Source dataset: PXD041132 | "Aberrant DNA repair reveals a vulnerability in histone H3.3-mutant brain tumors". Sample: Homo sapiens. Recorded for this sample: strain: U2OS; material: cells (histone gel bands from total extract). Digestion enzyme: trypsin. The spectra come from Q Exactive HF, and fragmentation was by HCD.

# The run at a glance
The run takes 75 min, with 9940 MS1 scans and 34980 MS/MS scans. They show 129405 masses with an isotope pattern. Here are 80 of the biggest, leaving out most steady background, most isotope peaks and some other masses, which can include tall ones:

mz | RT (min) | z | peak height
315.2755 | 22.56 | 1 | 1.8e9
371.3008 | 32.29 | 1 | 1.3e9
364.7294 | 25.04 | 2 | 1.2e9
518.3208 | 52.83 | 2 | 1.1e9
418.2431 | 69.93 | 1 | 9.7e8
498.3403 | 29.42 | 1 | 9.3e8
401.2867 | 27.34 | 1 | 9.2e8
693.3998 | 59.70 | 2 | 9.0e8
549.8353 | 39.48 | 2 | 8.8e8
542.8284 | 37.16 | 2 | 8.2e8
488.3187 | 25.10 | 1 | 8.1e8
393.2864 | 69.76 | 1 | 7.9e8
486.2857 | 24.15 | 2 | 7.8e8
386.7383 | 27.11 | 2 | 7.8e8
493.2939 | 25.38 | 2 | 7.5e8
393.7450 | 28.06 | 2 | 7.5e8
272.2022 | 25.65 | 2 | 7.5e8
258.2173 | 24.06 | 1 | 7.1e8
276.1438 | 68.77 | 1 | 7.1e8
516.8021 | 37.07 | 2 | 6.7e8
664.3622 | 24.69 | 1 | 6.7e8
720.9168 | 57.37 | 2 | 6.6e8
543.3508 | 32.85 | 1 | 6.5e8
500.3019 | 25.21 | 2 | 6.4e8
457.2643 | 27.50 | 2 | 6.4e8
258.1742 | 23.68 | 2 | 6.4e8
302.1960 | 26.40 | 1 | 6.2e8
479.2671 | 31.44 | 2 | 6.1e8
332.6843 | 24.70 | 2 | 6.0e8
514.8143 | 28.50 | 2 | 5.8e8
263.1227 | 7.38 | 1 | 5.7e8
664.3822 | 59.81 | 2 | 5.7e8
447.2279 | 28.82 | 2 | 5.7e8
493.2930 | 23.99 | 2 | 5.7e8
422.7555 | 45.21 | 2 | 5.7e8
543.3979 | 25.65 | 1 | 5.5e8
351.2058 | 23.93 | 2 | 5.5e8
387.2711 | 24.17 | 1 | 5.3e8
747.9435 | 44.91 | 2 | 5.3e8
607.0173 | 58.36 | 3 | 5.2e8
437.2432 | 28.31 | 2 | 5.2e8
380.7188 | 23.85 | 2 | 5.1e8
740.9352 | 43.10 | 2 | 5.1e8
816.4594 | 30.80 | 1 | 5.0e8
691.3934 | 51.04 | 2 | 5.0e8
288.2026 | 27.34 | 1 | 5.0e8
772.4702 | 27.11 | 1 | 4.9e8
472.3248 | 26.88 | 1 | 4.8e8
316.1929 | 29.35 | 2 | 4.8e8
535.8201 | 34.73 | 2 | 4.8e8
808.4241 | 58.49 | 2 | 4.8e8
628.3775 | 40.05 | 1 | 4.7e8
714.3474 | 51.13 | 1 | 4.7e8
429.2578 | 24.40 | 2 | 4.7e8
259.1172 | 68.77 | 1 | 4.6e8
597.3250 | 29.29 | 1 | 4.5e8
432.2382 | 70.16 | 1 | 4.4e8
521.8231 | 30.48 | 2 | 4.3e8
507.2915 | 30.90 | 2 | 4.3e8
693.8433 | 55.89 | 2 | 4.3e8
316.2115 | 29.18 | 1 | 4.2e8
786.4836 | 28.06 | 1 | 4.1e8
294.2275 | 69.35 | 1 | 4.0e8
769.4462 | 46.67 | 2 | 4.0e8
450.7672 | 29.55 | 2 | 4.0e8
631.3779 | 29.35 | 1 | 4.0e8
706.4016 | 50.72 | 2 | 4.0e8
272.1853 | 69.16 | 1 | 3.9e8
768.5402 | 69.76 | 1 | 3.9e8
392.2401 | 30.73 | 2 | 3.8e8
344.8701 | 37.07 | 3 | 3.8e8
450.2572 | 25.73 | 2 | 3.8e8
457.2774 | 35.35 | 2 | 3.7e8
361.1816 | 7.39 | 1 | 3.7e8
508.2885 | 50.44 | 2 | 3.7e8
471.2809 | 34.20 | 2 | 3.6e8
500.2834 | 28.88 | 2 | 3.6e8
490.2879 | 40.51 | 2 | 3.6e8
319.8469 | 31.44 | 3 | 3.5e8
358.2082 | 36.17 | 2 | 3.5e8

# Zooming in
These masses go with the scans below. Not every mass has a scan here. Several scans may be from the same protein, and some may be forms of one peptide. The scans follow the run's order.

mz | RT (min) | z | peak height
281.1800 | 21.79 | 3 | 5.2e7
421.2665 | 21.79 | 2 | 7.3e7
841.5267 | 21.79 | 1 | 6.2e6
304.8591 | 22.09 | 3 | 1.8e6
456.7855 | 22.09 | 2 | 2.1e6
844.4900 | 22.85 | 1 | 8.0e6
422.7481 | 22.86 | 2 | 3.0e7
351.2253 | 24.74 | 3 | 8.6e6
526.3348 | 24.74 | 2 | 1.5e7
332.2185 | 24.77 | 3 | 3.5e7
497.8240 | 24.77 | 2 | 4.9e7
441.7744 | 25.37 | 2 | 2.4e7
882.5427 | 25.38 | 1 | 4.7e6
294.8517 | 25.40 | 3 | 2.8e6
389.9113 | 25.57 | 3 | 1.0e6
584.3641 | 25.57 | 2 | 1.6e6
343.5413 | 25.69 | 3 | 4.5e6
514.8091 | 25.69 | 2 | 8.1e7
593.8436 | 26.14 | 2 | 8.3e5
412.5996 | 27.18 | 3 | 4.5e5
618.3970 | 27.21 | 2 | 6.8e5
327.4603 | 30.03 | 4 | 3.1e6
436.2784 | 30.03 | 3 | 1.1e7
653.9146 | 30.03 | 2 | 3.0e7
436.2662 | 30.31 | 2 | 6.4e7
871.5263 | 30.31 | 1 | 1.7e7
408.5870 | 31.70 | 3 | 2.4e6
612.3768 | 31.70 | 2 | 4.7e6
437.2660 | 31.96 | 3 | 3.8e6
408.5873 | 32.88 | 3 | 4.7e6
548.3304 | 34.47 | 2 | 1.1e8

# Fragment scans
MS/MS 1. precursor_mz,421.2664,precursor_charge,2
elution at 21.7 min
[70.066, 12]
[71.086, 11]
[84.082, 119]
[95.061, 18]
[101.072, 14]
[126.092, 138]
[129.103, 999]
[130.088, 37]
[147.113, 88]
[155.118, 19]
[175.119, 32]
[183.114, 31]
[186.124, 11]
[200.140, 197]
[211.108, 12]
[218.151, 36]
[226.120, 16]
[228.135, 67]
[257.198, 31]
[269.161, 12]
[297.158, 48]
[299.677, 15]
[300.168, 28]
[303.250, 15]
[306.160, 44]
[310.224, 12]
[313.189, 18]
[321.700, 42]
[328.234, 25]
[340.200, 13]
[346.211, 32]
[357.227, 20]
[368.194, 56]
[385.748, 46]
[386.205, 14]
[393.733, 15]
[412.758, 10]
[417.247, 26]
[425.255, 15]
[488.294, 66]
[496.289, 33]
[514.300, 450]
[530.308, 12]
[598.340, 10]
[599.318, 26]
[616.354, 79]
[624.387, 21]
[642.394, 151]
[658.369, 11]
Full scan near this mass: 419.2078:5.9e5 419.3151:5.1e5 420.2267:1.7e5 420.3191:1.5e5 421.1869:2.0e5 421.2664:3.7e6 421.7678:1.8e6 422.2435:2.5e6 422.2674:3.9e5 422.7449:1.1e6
Peptide call: AKKPAGAAK (high, 99%)
Marked peaks: y(1)-H2O (129.103) | y(6) (514.300) | b(2) (200.140) | y(7) (642.394) | K-NH3 immonium (84.082) | y(1) (147.113) | PAGAA internal (368.194) | PAGA internal (297.158) | y(8)^2 (385.748) | y(7)^2 (321.700) | y(1)-NH3 (130.088) | y(2) (218.151) | y(4) (346.211) | b(2)-NH3 (183.114) | y(5) (417.247) | b(3) (328.234) | b(7) (624.387) | y(7)-NH3^2 (313.189) | PAG internal (226.120) | P immonium (70.066) | b(3)-H2O (310.224) | precursor-NH3^2 (412.758)

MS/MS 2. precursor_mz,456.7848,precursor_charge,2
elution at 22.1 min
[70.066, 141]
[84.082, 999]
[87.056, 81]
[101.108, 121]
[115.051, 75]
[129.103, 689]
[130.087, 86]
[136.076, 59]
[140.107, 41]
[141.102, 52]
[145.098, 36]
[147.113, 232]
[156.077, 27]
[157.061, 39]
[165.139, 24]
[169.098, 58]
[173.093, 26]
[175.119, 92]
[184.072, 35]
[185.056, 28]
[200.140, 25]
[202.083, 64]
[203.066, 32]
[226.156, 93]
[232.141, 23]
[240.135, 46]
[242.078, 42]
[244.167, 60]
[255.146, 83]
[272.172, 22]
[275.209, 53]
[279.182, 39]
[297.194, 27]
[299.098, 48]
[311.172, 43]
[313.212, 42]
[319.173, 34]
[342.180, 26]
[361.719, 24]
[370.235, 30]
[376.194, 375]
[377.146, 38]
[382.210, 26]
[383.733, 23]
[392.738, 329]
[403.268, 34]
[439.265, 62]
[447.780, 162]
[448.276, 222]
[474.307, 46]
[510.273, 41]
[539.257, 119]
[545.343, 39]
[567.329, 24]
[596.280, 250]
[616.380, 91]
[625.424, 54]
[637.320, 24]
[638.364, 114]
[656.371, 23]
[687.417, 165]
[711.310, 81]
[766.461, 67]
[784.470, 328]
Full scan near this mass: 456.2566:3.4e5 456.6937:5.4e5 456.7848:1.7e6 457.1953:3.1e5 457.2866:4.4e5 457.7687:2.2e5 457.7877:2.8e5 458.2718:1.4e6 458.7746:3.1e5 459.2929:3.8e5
Peptide call: KPAAAAGAKK (high, 99%)
Marked peaks: K-NH3 immonium (84.082) | y(1)-H2O (129.103) | y(9)^2 (392.738) | y(9) (784.470) | y(1) (147.113) | precursor-NH3^2 (448.276) | y(8) (687.417) | precursor-H2O^2 (447.780) | P immonium (70.066) | a(1) (101.108) | b(8) (638.364) | b(2) (226.156) | y(7) (616.380) | y(1)-NH3 (130.087) | b(9) (766.461) | b(5) (439.265) | y(2) (275.209) | PAA internal (240.135) | y(5) (474.307) | b(8)-NH3^2 (311.172) | y(6) (545.343) | b(3)-H2O (279.182) | y(4) (403.268) | b(3) (297.194) | PAAAA internal (382.210) | b(7) (567.329) | b(9)^2 (383.733)

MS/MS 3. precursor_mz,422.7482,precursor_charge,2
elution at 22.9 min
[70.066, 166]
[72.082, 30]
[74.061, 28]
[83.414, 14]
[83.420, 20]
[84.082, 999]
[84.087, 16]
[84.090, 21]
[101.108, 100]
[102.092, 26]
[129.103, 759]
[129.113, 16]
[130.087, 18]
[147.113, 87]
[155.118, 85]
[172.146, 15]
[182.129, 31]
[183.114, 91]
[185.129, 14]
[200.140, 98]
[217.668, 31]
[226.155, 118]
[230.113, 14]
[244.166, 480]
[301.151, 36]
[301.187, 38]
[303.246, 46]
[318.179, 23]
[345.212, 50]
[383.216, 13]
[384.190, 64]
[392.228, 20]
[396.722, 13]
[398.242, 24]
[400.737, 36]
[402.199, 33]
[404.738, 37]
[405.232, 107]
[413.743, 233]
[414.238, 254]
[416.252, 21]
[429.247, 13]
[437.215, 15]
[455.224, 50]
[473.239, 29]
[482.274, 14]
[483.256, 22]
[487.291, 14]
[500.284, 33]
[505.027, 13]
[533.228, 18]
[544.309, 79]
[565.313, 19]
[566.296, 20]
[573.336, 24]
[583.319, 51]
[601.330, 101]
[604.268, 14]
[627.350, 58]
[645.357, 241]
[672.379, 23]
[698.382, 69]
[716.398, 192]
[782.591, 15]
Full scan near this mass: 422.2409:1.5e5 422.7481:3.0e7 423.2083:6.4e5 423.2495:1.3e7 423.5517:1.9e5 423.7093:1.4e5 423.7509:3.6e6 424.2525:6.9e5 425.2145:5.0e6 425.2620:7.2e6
Peptide call: KATGAATPK (high, 99%)
Marked peaks: K-NH3 immonium (84.082) | y(1)-H2O (129.103) | y(2) (244.166) | precursor-NH3^2 (414.238) | y(7) (645.357) | precursor-H2O^2 (413.743) | y(8) (716.398) | P immonium (70.066) | y(2)-H2O (226.155) | b(7) (601.330) | a(1) (101.108) | b(2) (200.140) | b(2)-NH3 (183.114) | y(1) (147.113) | y(6) (544.309) | b(8) (698.382) | y(7)-H2O (627.350) | b(7)-H2O (583.319) | y(3) (345.212) | b(3) (301.187) | ATGA internal (301.151) | b(6) (500.284) | b(2)-H2O (182.129) | T immonium (74.061) | y(4)-H2O (398.242) | a(7) (573.336) | b(6)-NH3 (483.256) | y(4) (416.252) | y(1)-NH3 (130.087) | a(2) (172.146) | b(6)-H2O (482.274) | ATG internal (230.113) | y(5) (487.291) | b(5) (429.247)

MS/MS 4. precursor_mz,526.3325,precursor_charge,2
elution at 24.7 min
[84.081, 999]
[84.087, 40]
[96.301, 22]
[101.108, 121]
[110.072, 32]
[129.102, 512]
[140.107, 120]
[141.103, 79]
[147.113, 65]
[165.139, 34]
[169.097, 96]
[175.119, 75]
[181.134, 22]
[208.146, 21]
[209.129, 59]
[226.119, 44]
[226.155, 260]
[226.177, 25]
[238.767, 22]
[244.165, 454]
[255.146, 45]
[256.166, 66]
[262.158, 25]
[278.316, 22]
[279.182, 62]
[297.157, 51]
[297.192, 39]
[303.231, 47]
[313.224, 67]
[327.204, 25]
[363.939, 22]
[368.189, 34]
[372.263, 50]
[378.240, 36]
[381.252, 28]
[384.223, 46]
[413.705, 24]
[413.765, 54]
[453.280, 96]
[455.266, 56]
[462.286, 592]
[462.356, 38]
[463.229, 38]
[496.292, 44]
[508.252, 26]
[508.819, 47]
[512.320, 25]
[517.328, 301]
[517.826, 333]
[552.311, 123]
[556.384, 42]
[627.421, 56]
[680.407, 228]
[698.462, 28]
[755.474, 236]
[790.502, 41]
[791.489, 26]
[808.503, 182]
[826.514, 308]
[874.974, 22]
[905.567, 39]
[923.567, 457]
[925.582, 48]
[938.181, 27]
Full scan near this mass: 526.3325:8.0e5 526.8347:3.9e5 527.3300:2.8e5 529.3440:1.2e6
Peptide call: KPAGAAK[Propionyl]KPK (fairly high, 90%)
Marked peaks: K-NH3 immonium (84.081) | y(9)^2 (462.286) | y(1)-H2O (129.102) | y(9) (923.567) | y(2) (244.165) | precursor-NH3^2 (517.826) | y(8) (826.514) | precursor-H2O^2 (517.328) | b(2) (226.155) | y(7) (755.474) | b(7) (680.407) | b(8) (808.503) | PAGAAK[Propionyl] internal (552.311) | a(1) (101.108) | b(9)^2 (453.280) | PA internal (169.097) | PA-CO internal (141.103) | K[Propionyl]K internal (313.224) | AK[Propionyl] internal (256.166) | y(1) (147.113) | b(3)-H2O (279.182) | b(2)-NH3 (209.129) | y(5) (627.421) | y(8)^2 (413.765) | PAGA internal (297.157) | y(3) (372.263) | GAAK[Propionyl] internal (384.223) | PAG internal (226.119) | b(6) (496.292) | y(4) (556.384) | b(8)-H2O (790.502) | b(3) (297.192) | b(9) (905.567) | y(7)^2 (378.240) | y(6) (698.462) | b(8)-NH3 (791.489) | AAK[Propionyl] internal (327.204) | b(2)-H2O (208.146)

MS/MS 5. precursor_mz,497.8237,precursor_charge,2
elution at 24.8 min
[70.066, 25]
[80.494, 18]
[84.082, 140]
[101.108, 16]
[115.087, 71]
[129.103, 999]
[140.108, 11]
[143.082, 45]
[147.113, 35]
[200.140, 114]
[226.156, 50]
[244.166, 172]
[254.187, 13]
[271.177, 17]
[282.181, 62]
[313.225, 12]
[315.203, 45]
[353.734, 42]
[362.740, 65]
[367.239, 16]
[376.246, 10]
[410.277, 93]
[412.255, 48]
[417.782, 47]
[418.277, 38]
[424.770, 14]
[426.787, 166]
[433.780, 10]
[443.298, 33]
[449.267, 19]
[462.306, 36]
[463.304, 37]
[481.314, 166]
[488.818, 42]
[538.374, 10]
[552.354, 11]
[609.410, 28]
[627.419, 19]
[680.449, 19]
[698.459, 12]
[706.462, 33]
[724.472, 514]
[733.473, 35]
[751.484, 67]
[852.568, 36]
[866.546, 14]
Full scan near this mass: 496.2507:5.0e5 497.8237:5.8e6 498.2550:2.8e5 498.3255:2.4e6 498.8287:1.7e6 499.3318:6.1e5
Peptide call: AAKPK[Propionyl]KAPK (fairly high, 90%)
Marked peaks: y(1)-H2O (129.103) | y(6) (724.472) | y(2) (244.166) | AKPK[Propionyl] internal (481.314) | y(7)^2 (426.787) | K-NH3 immonium (84.082) | AK internal (200.140) | KPK[Propionyl] internal (410.277) | a(2) (115.087) | b(7) (751.484) | y(6)^2 (362.740) | PK[Propionyl] internal (282.181) | y(2)-H2O (226.156) | b(2) (143.082) | y(3) (315.203) | precursor-H2O^2 (488.818) | y(7)-NH3^2 (418.277) | y(7) (852.568) | y(8)^2 (462.306) | y(1) (147.113) | b(7)-H2O (733.473) | y(4) (443.298) | P immonium (70.066) | y(5) (627.419) | b(6) (680.449) | b(3) (271.177) | b(7)-H2O^2 (367.239) | K immonium (101.108) | b(8)^2 (424.770) | PK[Propionyl]-CO internal (254.187) | K[Propionyl]K internal (313.225) | b(5) (552.354) | KPK[Propionyl]K internal (538.374) | b(7)^2 (376.246)

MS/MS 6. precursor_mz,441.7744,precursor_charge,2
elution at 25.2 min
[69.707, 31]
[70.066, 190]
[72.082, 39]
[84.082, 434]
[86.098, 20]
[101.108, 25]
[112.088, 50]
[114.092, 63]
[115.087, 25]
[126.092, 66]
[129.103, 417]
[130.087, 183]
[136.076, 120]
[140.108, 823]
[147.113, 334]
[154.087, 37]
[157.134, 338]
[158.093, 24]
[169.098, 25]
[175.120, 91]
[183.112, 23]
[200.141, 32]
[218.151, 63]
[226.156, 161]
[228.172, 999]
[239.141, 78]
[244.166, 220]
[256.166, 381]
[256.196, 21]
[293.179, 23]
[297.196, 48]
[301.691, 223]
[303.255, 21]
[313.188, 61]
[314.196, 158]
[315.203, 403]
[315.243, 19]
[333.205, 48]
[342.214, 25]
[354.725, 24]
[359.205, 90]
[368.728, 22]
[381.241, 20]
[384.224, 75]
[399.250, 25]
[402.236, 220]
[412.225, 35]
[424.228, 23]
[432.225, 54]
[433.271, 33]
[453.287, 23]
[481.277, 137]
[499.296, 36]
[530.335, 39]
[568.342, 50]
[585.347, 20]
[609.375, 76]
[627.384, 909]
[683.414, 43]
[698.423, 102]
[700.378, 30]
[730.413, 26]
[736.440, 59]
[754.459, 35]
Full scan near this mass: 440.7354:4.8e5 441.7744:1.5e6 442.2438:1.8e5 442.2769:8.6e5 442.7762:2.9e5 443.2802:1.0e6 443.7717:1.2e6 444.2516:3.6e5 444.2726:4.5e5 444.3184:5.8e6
Peptide call: K[Propionyl]APKSPAK (fairly high, 90%)
Marked peaks: a(2) (228.172) | y(6) (627.384) | K-NH3 immonium (84.082) | y(1)-H2O (129.103) | y(3) (315.203) | b(2) (256.166) | a(1) (157.134) | y(1) (147.113) | y(4) (402.236) | P immonium (70.066) | y(1)-NH3 (130.087) | PK internal (226.156) | y(6)^2 (314.196) | PKSPA internal (481.277) | y(7) (698.423) | b(2)-NH3 (239.141) | y(6)-H2O (609.375) | y(4)-H2O (384.224) | y(2) (218.151) | PKS internal (313.188) | b(7) (736.440) | b(5) (568.342) | y(3)-H2O (297.196) | b(6)^2 (333.205) | y(5) (530.335) | y(2)-H2O (200.141) | K immonium (101.108) | AP internal (169.098) | b(7)^2 (368.728)

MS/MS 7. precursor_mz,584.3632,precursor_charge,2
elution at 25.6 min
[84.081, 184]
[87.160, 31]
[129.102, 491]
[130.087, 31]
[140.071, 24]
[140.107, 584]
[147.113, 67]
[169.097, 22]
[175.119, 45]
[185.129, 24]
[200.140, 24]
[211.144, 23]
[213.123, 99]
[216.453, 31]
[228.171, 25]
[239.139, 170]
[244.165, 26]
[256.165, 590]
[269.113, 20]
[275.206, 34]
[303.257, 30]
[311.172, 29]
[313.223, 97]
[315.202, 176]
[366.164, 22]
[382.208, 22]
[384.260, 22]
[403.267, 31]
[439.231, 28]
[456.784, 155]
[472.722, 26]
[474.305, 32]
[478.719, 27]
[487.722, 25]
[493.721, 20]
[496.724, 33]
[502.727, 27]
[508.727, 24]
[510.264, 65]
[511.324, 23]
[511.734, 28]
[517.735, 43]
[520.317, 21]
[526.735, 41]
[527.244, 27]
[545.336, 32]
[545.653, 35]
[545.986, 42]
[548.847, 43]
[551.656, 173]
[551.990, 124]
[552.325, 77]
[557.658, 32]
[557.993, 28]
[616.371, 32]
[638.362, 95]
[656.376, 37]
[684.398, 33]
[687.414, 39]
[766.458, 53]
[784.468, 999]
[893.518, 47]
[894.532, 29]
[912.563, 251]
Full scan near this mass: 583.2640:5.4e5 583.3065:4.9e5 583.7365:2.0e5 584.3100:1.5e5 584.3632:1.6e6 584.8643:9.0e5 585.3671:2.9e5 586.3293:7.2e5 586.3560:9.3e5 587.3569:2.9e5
Relative to scan 2, this peptide measures about 255.16 Da heavier. Shared peaks include that scan's y(1), y(2), y(4), y(5), y(6), y(7), y(8) and y(9). Moved by the same mass: scan 2's b(8) to 893.518 (b(10) here).
Peptide call: AK[Propionyl]KPAAAAGAKK (fairly high, 90%)
Marked peaks: y(9) (784.468) | b(2) (256.165) | y(1)-H2O (129.102) | y(10) (912.563) | K-NH3 immonium (84.081) | b(2)-NH3 (239.139) | y(10)^2 (456.784) | K[Propionyl]K internal (313.223) | y(1) (147.113) | b(10) (893.518) | y(11)^2 (548.847) | y(8) (687.414) | y(2) (275.206) | y(5) (474.305) | y(6) (545.336) | y(7) (616.371) | y(1)-NH3 (130.087) | y(4) (403.267) | PAAA internal (311.172) | PAAAAG internal (439.231) | a(2) (228.171) | AK internal (200.140) | PAAAA internal (382.208) | b(3) (384.260) | PA internal (169.097)

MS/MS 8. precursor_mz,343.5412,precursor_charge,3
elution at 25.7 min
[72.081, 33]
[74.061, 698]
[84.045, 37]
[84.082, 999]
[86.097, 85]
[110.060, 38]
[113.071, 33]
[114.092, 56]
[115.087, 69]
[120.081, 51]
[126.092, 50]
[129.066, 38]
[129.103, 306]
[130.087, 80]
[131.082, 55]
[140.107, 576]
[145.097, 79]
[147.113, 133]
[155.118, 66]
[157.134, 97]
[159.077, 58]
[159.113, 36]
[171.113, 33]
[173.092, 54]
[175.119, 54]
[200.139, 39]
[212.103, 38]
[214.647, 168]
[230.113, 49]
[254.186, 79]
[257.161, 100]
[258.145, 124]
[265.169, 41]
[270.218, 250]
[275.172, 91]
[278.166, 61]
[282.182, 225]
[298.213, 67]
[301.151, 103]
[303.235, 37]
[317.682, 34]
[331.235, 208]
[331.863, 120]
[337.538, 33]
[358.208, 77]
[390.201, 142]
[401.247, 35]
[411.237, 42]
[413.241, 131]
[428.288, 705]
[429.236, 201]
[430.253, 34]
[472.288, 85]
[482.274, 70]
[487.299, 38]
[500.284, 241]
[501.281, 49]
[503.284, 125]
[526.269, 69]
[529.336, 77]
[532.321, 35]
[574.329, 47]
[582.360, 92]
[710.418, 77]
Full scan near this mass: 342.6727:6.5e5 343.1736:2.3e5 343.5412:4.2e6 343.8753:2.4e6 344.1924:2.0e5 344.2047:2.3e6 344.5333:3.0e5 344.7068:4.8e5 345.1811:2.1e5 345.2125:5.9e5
Relative to scan 3, this peptide measures about 184.12 Da heavier. Recurring here: scan 3's b(2), b(6) and y(1). Shifted by that mass: that scan's y(2) to 428.288 (y(3) here), y(3) to 529.336 (y(4) here).
Peptide call: KATGAATPK[Propionyl]K (fairly high, 90%)
Marked peaks: K-NH3 immonium (84.082) | y(3) (428.288) | y(1)^2 (74.061) | y(1)-H2O (129.103) | b(6) (500.284) | y(2) (331.235) | y(3)^2 (214.647) | y(1) (147.113) | ATGA internal (301.151) | y(5)-H2O (582.360) | a(6) (472.288) | y(1)-NH3 (130.087) | y(7)-H2O (710.418) | y(4) (529.336) | b(4) (358.208) | b(6)-H2O (482.274) | ATG internal (230.113) | b(5)-H2O (411.237) | y(4)^2 (265.169) | b(2) (200.139) | ATG-H2O internal (212.103) | precursor-H2O^3 (337.538)

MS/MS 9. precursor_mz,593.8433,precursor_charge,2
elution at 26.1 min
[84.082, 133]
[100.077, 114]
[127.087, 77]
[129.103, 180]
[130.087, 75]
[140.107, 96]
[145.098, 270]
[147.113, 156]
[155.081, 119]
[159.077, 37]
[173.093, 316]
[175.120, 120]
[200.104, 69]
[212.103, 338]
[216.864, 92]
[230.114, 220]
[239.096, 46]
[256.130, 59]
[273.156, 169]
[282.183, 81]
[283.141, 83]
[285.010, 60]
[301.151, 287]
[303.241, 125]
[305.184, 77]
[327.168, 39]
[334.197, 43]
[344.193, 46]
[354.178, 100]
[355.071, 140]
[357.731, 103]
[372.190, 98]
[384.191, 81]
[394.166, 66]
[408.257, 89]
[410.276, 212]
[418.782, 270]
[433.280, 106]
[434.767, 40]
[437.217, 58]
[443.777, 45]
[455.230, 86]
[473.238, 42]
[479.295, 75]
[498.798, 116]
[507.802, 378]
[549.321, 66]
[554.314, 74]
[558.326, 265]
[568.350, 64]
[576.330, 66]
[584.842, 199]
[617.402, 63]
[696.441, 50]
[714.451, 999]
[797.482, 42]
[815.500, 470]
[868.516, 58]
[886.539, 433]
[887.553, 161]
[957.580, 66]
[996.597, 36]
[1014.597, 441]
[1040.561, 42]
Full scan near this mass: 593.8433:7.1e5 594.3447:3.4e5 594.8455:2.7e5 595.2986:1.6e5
Peptide call: ATGAATPK[Propionyl]KSAK (fairly high, 85%); else ATGAATPKK[Propionyl]SAK (very low, 5%)
Marked peaks (best match): y(6) (714.451) | y(7) (815.500) | y(10) (1014.597) | y(8) (886.539) | y(10)^2 (507.802) | b(3)-H2O (212.103) | b(2) (173.093) | b(4) (301.151) | a(2) (145.098) | y(11)^2 (558.326) | b(3) (230.114) | PK[Propionyl]K internal (410.276) | precursor-H2O^2 (584.842) | y(1)-H2O (129.103) | a(4) (273.156) | y(1) (147.113) | K-NH3 immonium (84.082) | b(2)-H2O (155.081) | y(10)-H2O^2 (498.798) | y(4) (433.280) | y(6)^2 (357.731) | b(5)-H2O (354.178) | b(5) (372.190) | y(7)^2 (408.257) | b(6)-H2O (455.230) | b(4)-H2O (283.141) | PK[Propionyl] internal (282.183) | y(3) (305.184) | y(9)^2 (479.295) | y(1)-NH3 (130.087) | GAA internal (200.104) | y(11)-H2O^2 (549.321) | y(9) (957.580) | PK[Propionyl]KSA internal (568.350) | y(5) (617.402) | y(6)-H2O (696.441) | a(5) (344.193) | y(8)^2 (443.777) | y(7)-H2O (797.482) | b(6) (473.238) | y(8)-H2O^2 (434.767) | TG internal (159.077) | y(10)-H2O (996.597)

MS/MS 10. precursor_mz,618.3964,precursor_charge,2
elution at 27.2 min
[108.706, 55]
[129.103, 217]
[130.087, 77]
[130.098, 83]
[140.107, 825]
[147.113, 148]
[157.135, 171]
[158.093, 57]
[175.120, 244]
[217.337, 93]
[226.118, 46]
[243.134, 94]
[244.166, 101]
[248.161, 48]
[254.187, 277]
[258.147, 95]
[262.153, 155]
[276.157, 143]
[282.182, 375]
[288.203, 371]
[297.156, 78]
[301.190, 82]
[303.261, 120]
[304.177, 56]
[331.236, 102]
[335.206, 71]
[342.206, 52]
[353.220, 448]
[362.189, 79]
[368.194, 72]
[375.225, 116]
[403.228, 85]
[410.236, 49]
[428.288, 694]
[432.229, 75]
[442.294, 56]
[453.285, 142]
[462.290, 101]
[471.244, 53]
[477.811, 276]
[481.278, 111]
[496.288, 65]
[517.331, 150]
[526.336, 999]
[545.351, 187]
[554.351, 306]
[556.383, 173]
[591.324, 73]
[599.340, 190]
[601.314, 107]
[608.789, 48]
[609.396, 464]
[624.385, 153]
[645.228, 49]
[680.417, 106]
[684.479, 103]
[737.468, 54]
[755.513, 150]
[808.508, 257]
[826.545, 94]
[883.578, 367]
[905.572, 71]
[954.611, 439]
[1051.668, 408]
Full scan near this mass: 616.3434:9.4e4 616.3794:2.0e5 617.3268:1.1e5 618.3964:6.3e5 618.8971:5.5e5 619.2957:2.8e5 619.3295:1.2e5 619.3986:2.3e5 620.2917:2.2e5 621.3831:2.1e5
Compared with scan 4, the neutral mass is about 184.13 Da heavier. Shared peaks include that scan's b(7), b(8), b(9), b(9)^2 and y(1). Moved by the same mass: scan 4's y(2) to 428.288 (y(3) here), y(3) to 556.383 (y(4) here).
Peptide call: K[Propionyl]PAGAAKKPK[Propionyl]K (fairly high, 90%)
Marked peaks: y(10)^2 (526.336) | y(3) (428.288) | precursor-H2O^2 (609.396) | b(3) (353.220) | y(9) (954.611) | y(10) (1051.668) | b(2) (282.182) | y(8) (883.578) | a(2) (254.187) | y(9)^2 (477.811) | b(8) (808.508) | y(1)-H2O (129.103) | b(10)^2 (545.351) | y(4) (556.383) | a(1) (157.135) | y(6) (755.513) | y(1) (147.113) | b(9)^2 (453.285) | b(5) (481.278) | b(7) (680.417) | y(5) (684.479) | y(2) (331.236) | y(7) (826.545) | PAGA internal (297.156) | y(1)-NH3 (130.087) | PAGAA internal (368.194) | b(3)-H2O (335.206) | b(9) (905.572) | PAGAAK internal (496.288) | y(8)^2 (442.294) | b(4) (410.236) | PAG internal (226.118)

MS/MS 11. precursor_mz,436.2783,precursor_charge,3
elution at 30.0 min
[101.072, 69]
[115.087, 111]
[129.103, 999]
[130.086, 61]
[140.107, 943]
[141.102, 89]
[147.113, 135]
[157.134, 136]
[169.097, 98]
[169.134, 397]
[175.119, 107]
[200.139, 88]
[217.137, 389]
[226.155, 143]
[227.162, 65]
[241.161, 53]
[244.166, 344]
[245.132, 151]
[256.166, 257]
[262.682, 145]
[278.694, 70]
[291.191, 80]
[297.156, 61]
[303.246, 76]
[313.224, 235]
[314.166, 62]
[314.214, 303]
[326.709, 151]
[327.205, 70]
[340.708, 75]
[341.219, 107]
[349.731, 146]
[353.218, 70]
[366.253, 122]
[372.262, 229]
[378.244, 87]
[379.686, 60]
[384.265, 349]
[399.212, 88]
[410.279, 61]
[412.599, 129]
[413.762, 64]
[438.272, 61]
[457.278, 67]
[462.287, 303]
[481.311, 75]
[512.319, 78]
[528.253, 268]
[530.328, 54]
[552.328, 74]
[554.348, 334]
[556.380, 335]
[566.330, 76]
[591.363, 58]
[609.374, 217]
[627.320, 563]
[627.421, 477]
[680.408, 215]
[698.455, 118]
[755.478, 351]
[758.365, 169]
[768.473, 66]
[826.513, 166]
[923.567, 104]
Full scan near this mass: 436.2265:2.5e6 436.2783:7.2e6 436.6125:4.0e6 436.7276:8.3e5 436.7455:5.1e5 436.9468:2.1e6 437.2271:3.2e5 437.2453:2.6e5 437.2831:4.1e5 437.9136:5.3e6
Relative to scan 4, this peptide measures about 255.16 Da heavier. The peaks in common include scan 4's y(5), y(6), y(7), y(7)^2, y(8), y(8)^2, y(9) and y(9)^2. Shifted by that mass: that scan's b(2) to 481.311 (b(4) here).
Peptide call: AKK[Propionyl]PAGAAK[Propionyl]KPK (fairly high, 85%)
Marked peaks: y(1)-H2O (129.103) | y(5) (627.421) | y(7) (755.478) | b(3) (384.265) | y(2) (244.166) | y(4) (556.380) | y(10)^2 (554.348) | y(5)^2 (314.214) | y(9)^2 (462.287) | AK[Propionyl] internal (256.166) | KK[Propionyl] internal (313.224) | y(3) (372.262) | b(6) (609.374) | b(7) (680.408) | y(8) (826.513) | y(6)^2 (349.731) | y(2)-H2O (226.155) | y(1) (147.113) | y(11)^3 (412.599) | b(3)-H2O (366.253) | y(6) (698.455) | y(6)-NH3^2 (341.219) | y(9) (923.567) | PA internal (169.097) | PA-CO internal (141.102) | b(2) (200.139) | y(7)^2 (378.244) | b(7)^2 (340.708) | b(4) (481.311) | AAK[Propionyl] internal (327.205) | K[Propionyl]PA internal (353.218) | y(4)^2 (278.694) | y(8)^2 (413.762) | y(1)-NH3 (130.086) | KK[Propionyl]P internal (410.279) | PAGA internal (297.156) | b(6)-H2O (591.363) | b(4)^2 (241.161)

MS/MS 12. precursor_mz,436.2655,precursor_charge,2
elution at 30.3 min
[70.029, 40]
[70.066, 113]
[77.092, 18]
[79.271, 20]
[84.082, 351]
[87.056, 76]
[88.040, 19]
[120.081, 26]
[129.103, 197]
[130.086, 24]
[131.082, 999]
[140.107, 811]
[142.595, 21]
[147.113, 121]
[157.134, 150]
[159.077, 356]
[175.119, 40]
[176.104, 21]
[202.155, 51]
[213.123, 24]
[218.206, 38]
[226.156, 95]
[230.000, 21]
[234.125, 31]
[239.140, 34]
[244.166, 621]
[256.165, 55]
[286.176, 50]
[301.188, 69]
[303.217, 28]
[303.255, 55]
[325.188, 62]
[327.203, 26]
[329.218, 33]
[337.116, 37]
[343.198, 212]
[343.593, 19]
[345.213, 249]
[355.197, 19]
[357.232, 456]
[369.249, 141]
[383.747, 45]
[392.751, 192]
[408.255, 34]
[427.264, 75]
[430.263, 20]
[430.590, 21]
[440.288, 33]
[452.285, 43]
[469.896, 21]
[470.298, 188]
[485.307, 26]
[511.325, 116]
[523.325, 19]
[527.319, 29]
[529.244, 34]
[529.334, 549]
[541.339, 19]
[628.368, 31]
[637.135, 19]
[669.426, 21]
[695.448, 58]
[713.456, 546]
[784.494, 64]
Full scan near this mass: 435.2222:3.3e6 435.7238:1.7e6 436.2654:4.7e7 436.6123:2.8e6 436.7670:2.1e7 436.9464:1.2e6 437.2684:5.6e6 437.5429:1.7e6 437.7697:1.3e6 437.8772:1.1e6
Peptide call: SAK[Propionyl]K[Propionyl]TPK (fairly high, 90%)
Marked peaks: a(2) (131.082) | y(2) (244.166) | y(4) (529.334) | y(5) (713.456) | y(5)^2 (357.232) | b(2) (159.077) | K-NH3 immonium (84.082) | y(3) (345.213) | b(3) (343.198) | y(1)-H2O (129.103) | y(6)^2 (392.751) | K[Propionyl]K[Propionyl]T internal (470.298) | K[Propionyl]K[Propionyl] internal (369.249) | y(1) (147.113) | y(4)-H2O (511.325) | P immonium (70.066) | y(2)-H2O (226.156) | precursor-H2O^2 (427.264) | y(6) (784.494) | b(3)-H2O (325.188) | y(5)-H2O (695.448) | y(4)-H2O^2 (256.165) | K[Propionyl]T internal (286.176) | y(6)-H2O^2 (383.747) | K[Propionyl]K[Propionyl]T-H2O internal (452.285) | AK[Propionyl]K[Propionyl] internal (440.288) | b(5) (628.368) | b(4) (527.319) | y(3)-H2O (327.203) | y(1)-NH3 (130.086) | AK[Propionyl]K[Propionyl]T internal (541.339)

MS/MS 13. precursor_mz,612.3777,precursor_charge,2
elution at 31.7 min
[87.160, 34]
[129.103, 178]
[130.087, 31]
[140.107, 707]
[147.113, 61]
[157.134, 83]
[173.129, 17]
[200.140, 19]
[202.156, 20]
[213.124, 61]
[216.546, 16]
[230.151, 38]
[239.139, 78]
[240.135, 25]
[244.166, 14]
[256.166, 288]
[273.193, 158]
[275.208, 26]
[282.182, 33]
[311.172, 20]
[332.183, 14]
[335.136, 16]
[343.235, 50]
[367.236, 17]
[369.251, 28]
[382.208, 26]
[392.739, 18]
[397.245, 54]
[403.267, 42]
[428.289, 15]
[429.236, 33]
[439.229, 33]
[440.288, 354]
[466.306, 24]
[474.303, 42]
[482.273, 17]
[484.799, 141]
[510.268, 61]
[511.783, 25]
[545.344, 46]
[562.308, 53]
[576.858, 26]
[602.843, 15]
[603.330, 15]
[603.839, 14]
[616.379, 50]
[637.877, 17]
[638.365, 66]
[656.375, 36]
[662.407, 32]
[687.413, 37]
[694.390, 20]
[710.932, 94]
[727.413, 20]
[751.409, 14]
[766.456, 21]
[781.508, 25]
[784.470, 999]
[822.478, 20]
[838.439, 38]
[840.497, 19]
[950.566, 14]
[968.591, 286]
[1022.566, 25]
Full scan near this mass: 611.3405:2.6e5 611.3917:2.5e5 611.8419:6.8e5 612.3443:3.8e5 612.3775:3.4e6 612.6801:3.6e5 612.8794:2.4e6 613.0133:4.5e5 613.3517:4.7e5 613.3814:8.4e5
Relative to scan 7, the neutral mass is about 56.03 Da heavier. Shared peaks include that scan's y(1), y(2), y(4), y(5), y(6), y(7), y(8) and y(9). Moved by the same mass, divided by the ion's charge: that scan's b(3) to 440.288, y(10) to 968.591, y(10)^2 to 484.799, y(11)^2 to 576.858.
Peptide call: AK[Propionyl]K[Propionyl]PAAAAGAKK (fairly high, 90%)
Marked peaks: y(9) (784.470) | b(3) (440.288) | b(2) (256.166) | y(10) (968.591) | y(1)-H2O (129.103) | y(10)^2 (484.799) | b(2)-NH3 (239.139) | y(1) (147.113) | y(7) (616.379) | y(6) (545.344) | y(5) (474.303) | y(4) (403.267) | y(8) (687.413) | K[Propionyl]P internal (282.182) | PAAAAG internal (439.229) | y(1)-NH3 (130.087) | K[Propionyl]K[Propionyl] internal (369.251) | PAAAA internal (382.208) | y(11)^2 (576.858) | y(2) (275.208) | PAA internal (240.135) | K[Propionyl]K[Propionyl]P internal (466.306) | PAAA internal (311.172) | AK internal (200.140) | y(9)^2 (392.739)

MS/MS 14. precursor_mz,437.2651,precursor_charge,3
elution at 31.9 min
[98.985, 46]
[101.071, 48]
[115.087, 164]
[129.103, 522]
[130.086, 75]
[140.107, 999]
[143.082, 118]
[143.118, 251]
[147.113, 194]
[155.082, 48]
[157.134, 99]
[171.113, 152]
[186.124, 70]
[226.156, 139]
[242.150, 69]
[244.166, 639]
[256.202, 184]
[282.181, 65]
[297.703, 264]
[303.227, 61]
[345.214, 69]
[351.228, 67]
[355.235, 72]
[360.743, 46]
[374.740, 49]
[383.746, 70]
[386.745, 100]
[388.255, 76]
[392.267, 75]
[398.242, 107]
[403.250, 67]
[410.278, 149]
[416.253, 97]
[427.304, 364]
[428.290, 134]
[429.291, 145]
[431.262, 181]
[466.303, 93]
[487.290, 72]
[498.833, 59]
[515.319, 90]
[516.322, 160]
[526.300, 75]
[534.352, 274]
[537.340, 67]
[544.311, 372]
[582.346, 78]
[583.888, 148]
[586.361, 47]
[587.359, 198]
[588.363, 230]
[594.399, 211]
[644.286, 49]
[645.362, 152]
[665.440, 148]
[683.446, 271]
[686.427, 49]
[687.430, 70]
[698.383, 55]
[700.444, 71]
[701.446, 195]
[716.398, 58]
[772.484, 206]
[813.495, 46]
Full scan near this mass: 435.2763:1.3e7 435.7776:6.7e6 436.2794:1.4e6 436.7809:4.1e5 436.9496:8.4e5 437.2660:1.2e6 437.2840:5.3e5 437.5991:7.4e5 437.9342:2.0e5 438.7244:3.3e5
Relative to scan 3, this peptide measures about 465.29 Da heavier. Shared peaks include that scan's y(1), y(2), y(3), y(4), y(5), y(6), y(7) and y(8). Shifted by that mass: that scan's b(2) to 665.440 (b(5) here).
Peptide call: K[Propionyl]PKK[Propionyl]ATGAATPK (medium, 75%); else K[Propionyl]PK[Propionyl]KATGAATPK (very low, 5%); else KPK[Propionyl]K[Propionyl]ATGAATPK (very low, 5%)
Marked peaks (best match): y(2) (244.166) | y(1)-H2O (129.103) | y(6) (544.311) | b(4)^2 (297.703) | b(4) (594.399) | y(1) (147.113) | precursor-H2O^3 (431.262) | y(7) (645.362) | b(3) (410.278) | b(5) (665.440) | y(2)-H2O (226.156) | y(4)-H2O (398.242) | a(1) (157.134) | y(4) (416.253) | b(11)^2 (582.346) | y(1)-NH3 (130.086) | y(6)-H2O (526.300) | b(3)-H2O (392.267) | y(5) (487.290) | b(6)^2 (383.746) | y(3) (345.214) | b(7)-H2O^2 (403.250) | b(2) (282.181) | y(8) (716.398) | y(8)-H2O (698.383) | b(6)-H2O^2 (374.740)

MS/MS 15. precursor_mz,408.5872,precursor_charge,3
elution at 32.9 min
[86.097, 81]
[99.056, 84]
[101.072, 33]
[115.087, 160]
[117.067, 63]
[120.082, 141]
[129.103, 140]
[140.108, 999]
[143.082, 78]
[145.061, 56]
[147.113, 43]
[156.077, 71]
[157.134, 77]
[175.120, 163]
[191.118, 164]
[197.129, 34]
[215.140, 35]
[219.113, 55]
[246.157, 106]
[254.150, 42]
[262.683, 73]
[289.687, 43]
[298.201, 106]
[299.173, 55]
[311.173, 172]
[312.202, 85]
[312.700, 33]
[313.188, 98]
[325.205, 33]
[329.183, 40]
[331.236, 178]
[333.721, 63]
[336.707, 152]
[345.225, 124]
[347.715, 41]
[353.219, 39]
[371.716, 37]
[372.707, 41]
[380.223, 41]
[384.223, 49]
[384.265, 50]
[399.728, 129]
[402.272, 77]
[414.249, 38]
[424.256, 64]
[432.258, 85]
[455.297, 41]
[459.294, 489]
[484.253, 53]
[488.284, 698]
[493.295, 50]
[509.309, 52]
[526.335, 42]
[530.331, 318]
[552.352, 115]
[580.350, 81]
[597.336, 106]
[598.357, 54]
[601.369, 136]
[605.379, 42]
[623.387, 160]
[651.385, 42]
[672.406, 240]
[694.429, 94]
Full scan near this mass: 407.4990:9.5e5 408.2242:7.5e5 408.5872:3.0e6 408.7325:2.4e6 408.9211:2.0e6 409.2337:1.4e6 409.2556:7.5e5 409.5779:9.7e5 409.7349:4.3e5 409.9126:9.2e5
Peptide call: AKK[Propionyl]PAAAAGAK[Propionyl]K (low, 45%); else AK[Propionyl]KPAAAAGAK[Propionyl]K (low, 40%)
Marked peaks (best match): y(4) (459.294) | y(5) (530.331) | y(7) (672.406) | y(2) (331.236) | PAAA internal (311.173) | b(6) (623.387) | y(7)^2 (336.707) | y(1)-H2O (129.103) | y(6) (601.369) | b(5) (552.352) | GAK[Propionyl] internal (313.188) | b(7) (694.429) | b(6)^2 (312.202) | y(3) (402.272) | K[Propionyl]PAA internal (424.256) | b(3) (384.265) | AGAK[Propionyl] internal (384.223) | y(1) (147.113) | b(6)-H2O (605.379) | b(7)^2 (347.715) | K[Propionyl]PA internal (353.219)

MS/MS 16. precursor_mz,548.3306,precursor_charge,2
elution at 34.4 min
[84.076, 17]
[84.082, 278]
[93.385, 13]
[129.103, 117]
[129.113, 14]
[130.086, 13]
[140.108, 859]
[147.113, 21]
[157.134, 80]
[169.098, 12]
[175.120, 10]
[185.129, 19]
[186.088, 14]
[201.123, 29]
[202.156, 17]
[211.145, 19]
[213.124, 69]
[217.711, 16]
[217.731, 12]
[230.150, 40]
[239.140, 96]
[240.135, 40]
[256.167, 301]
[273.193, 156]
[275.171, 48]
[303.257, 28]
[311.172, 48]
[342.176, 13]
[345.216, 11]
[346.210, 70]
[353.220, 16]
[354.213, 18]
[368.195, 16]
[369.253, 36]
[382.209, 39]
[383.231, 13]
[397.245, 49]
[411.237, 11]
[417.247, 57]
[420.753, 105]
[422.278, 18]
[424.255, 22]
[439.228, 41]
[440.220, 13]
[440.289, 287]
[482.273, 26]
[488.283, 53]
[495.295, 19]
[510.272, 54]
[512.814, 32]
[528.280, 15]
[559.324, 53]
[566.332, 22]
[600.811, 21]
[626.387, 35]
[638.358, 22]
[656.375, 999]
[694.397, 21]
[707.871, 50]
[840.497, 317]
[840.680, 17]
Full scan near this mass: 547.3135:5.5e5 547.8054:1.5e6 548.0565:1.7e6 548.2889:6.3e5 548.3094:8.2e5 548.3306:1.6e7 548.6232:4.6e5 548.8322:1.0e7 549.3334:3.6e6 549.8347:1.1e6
Compared with scan 7, this peptide measures about 72.07 Da lighter. Shared peaks include scan 7's b(2) and y(1). Shifted by that mass, divided by the ion's charge: that scan's y(10) to 840.497 (y(9) here), y(10)^2 to 420.753 (y(9)^2 here), y(11)^2 to 512.814 (y(10)^2 here).
Peptide call: AK[Propionyl]K[Propionyl]PAAAAGAK (fairly high, 90%)
Marked peaks: y(8) (656.375) | y(9) (840.497) | b(2) (256.167) | b(3) (440.289) | K-NH3 immonium (84.082) | y(1)-H2O (129.103) | y(9)^2 (420.753) | b(2)-NH3 (239.140) | y(4) (346.210) | y(5) (417.247) | y(6) (488.283) | y(7) (559.324) | PAAA internal (311.172) | y(3) (275.171) | PAAAAG internal (439.228) | PAA internal (240.135) | PAAAA internal (382.209) | K[Propionyl]K[Propionyl] internal (369.253) | y(10)^2 (512.814) | y(2)-NH3 (201.123) | K[Propionyl]PAA internal (424.255) | y(1) (147.113) | b(3)-H2O (422.278) | K[Propionyl]PA internal (353.220) | y(1)-NH3 (130.086) | PA internal (169.098)

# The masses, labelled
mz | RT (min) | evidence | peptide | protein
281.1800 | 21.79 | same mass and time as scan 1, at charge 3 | AKKPAGAAK | H1-4
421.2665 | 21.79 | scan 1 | AKKPAGAAK | H1-4
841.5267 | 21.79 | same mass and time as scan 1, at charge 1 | AKKPAGAAK | H1-4
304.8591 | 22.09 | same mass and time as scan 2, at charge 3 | KPAAAAGAKK | H1-4
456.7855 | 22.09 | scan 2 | KPAAAAGAKK | H1-4
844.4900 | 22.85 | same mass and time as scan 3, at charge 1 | KATGAATPK | H1-4
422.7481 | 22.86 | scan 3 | KATGAATPK | H1-4
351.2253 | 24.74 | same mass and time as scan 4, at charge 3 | KPAGAAK[Propionyl]KPK | H1-4 (or a close relative)
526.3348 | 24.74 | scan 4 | KPAGAAK[Propionyl]KPK | H1-4 (or a close relative)
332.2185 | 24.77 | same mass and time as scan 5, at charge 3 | AAKPK[Propionyl]KAPK | H1-4
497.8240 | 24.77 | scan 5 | AAKPK[Propionyl]KAPK | H1-4
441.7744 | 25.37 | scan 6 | K[Propionyl]APKSPAK | H1-4
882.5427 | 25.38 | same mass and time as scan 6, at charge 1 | K[Propionyl]APKSPAK | H1-4
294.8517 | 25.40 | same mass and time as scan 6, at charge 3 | K[Propionyl]APKSPAK | H1-4
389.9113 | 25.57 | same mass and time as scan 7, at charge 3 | AK[Propionyl]KPAAAAGAKK | H1-4
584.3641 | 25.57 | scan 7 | AK[Propionyl]KPAAAAGAKK | H1-4
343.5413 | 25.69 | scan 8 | KATGAATPK[Propionyl]K | H1-4
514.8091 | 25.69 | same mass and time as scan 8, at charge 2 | KATGAATPK[Propionyl]K | H1-4
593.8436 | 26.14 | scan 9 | ATGAATPK[Propionyl]KSAK (site uncertain) | H1-4
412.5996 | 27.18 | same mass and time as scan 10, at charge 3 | K[Propionyl]PAGAAKKPK[Propionyl]K | H1-4 (or a close relative)
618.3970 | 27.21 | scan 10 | K[Propionyl]PAGAAKKPK[Propionyl]K | H1-4 (or a close relative)
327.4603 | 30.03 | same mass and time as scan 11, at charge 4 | AKK[Propionyl]PAGAAK[Propionyl]KPK | H1-4
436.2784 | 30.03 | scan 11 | AKK[Propionyl]PAGAAK[Propionyl]KPK | H1-4
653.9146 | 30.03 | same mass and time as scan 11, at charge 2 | AKK[Propionyl]PAGAAK[Propionyl]KPK | H1-4
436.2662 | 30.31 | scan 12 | SAK[Propionyl]K[Propionyl]TPK | H1-4 (or a close relative)
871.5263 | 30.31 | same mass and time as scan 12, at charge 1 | SAK[Propionyl]K[Propionyl]TPK | H1-4 (or a close relative)
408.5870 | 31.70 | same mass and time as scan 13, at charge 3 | AK[Propionyl]K[Propionyl]PAAAAGAKK | H1-4
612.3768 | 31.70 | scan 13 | AK[Propionyl]K[Propionyl]PAAAAGAKK | H1-4
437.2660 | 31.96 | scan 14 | K[Propionyl]PKK[Propionyl]ATGAATPK (site uncertain) | H1-4
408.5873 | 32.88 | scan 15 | AKK[Propionyl]PAAAAGAK[Propionyl]K (site uncertain) | H1-4
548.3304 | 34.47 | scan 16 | AK[Propionyl]K[Propionyl]PAAAAGAK | H1-4

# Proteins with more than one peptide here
- Scans 1, 2, 3, 4, 5, 6, 7, 8, 9, 10, 11, 12, 13, 14, 15 and 16: 14 peptides of Histone H1.4 (H1-4, P10412). These scans cover residues 128-156, 158-169 and 178-190 of its 219 residues. 3 of the peptides could also come from a close relative.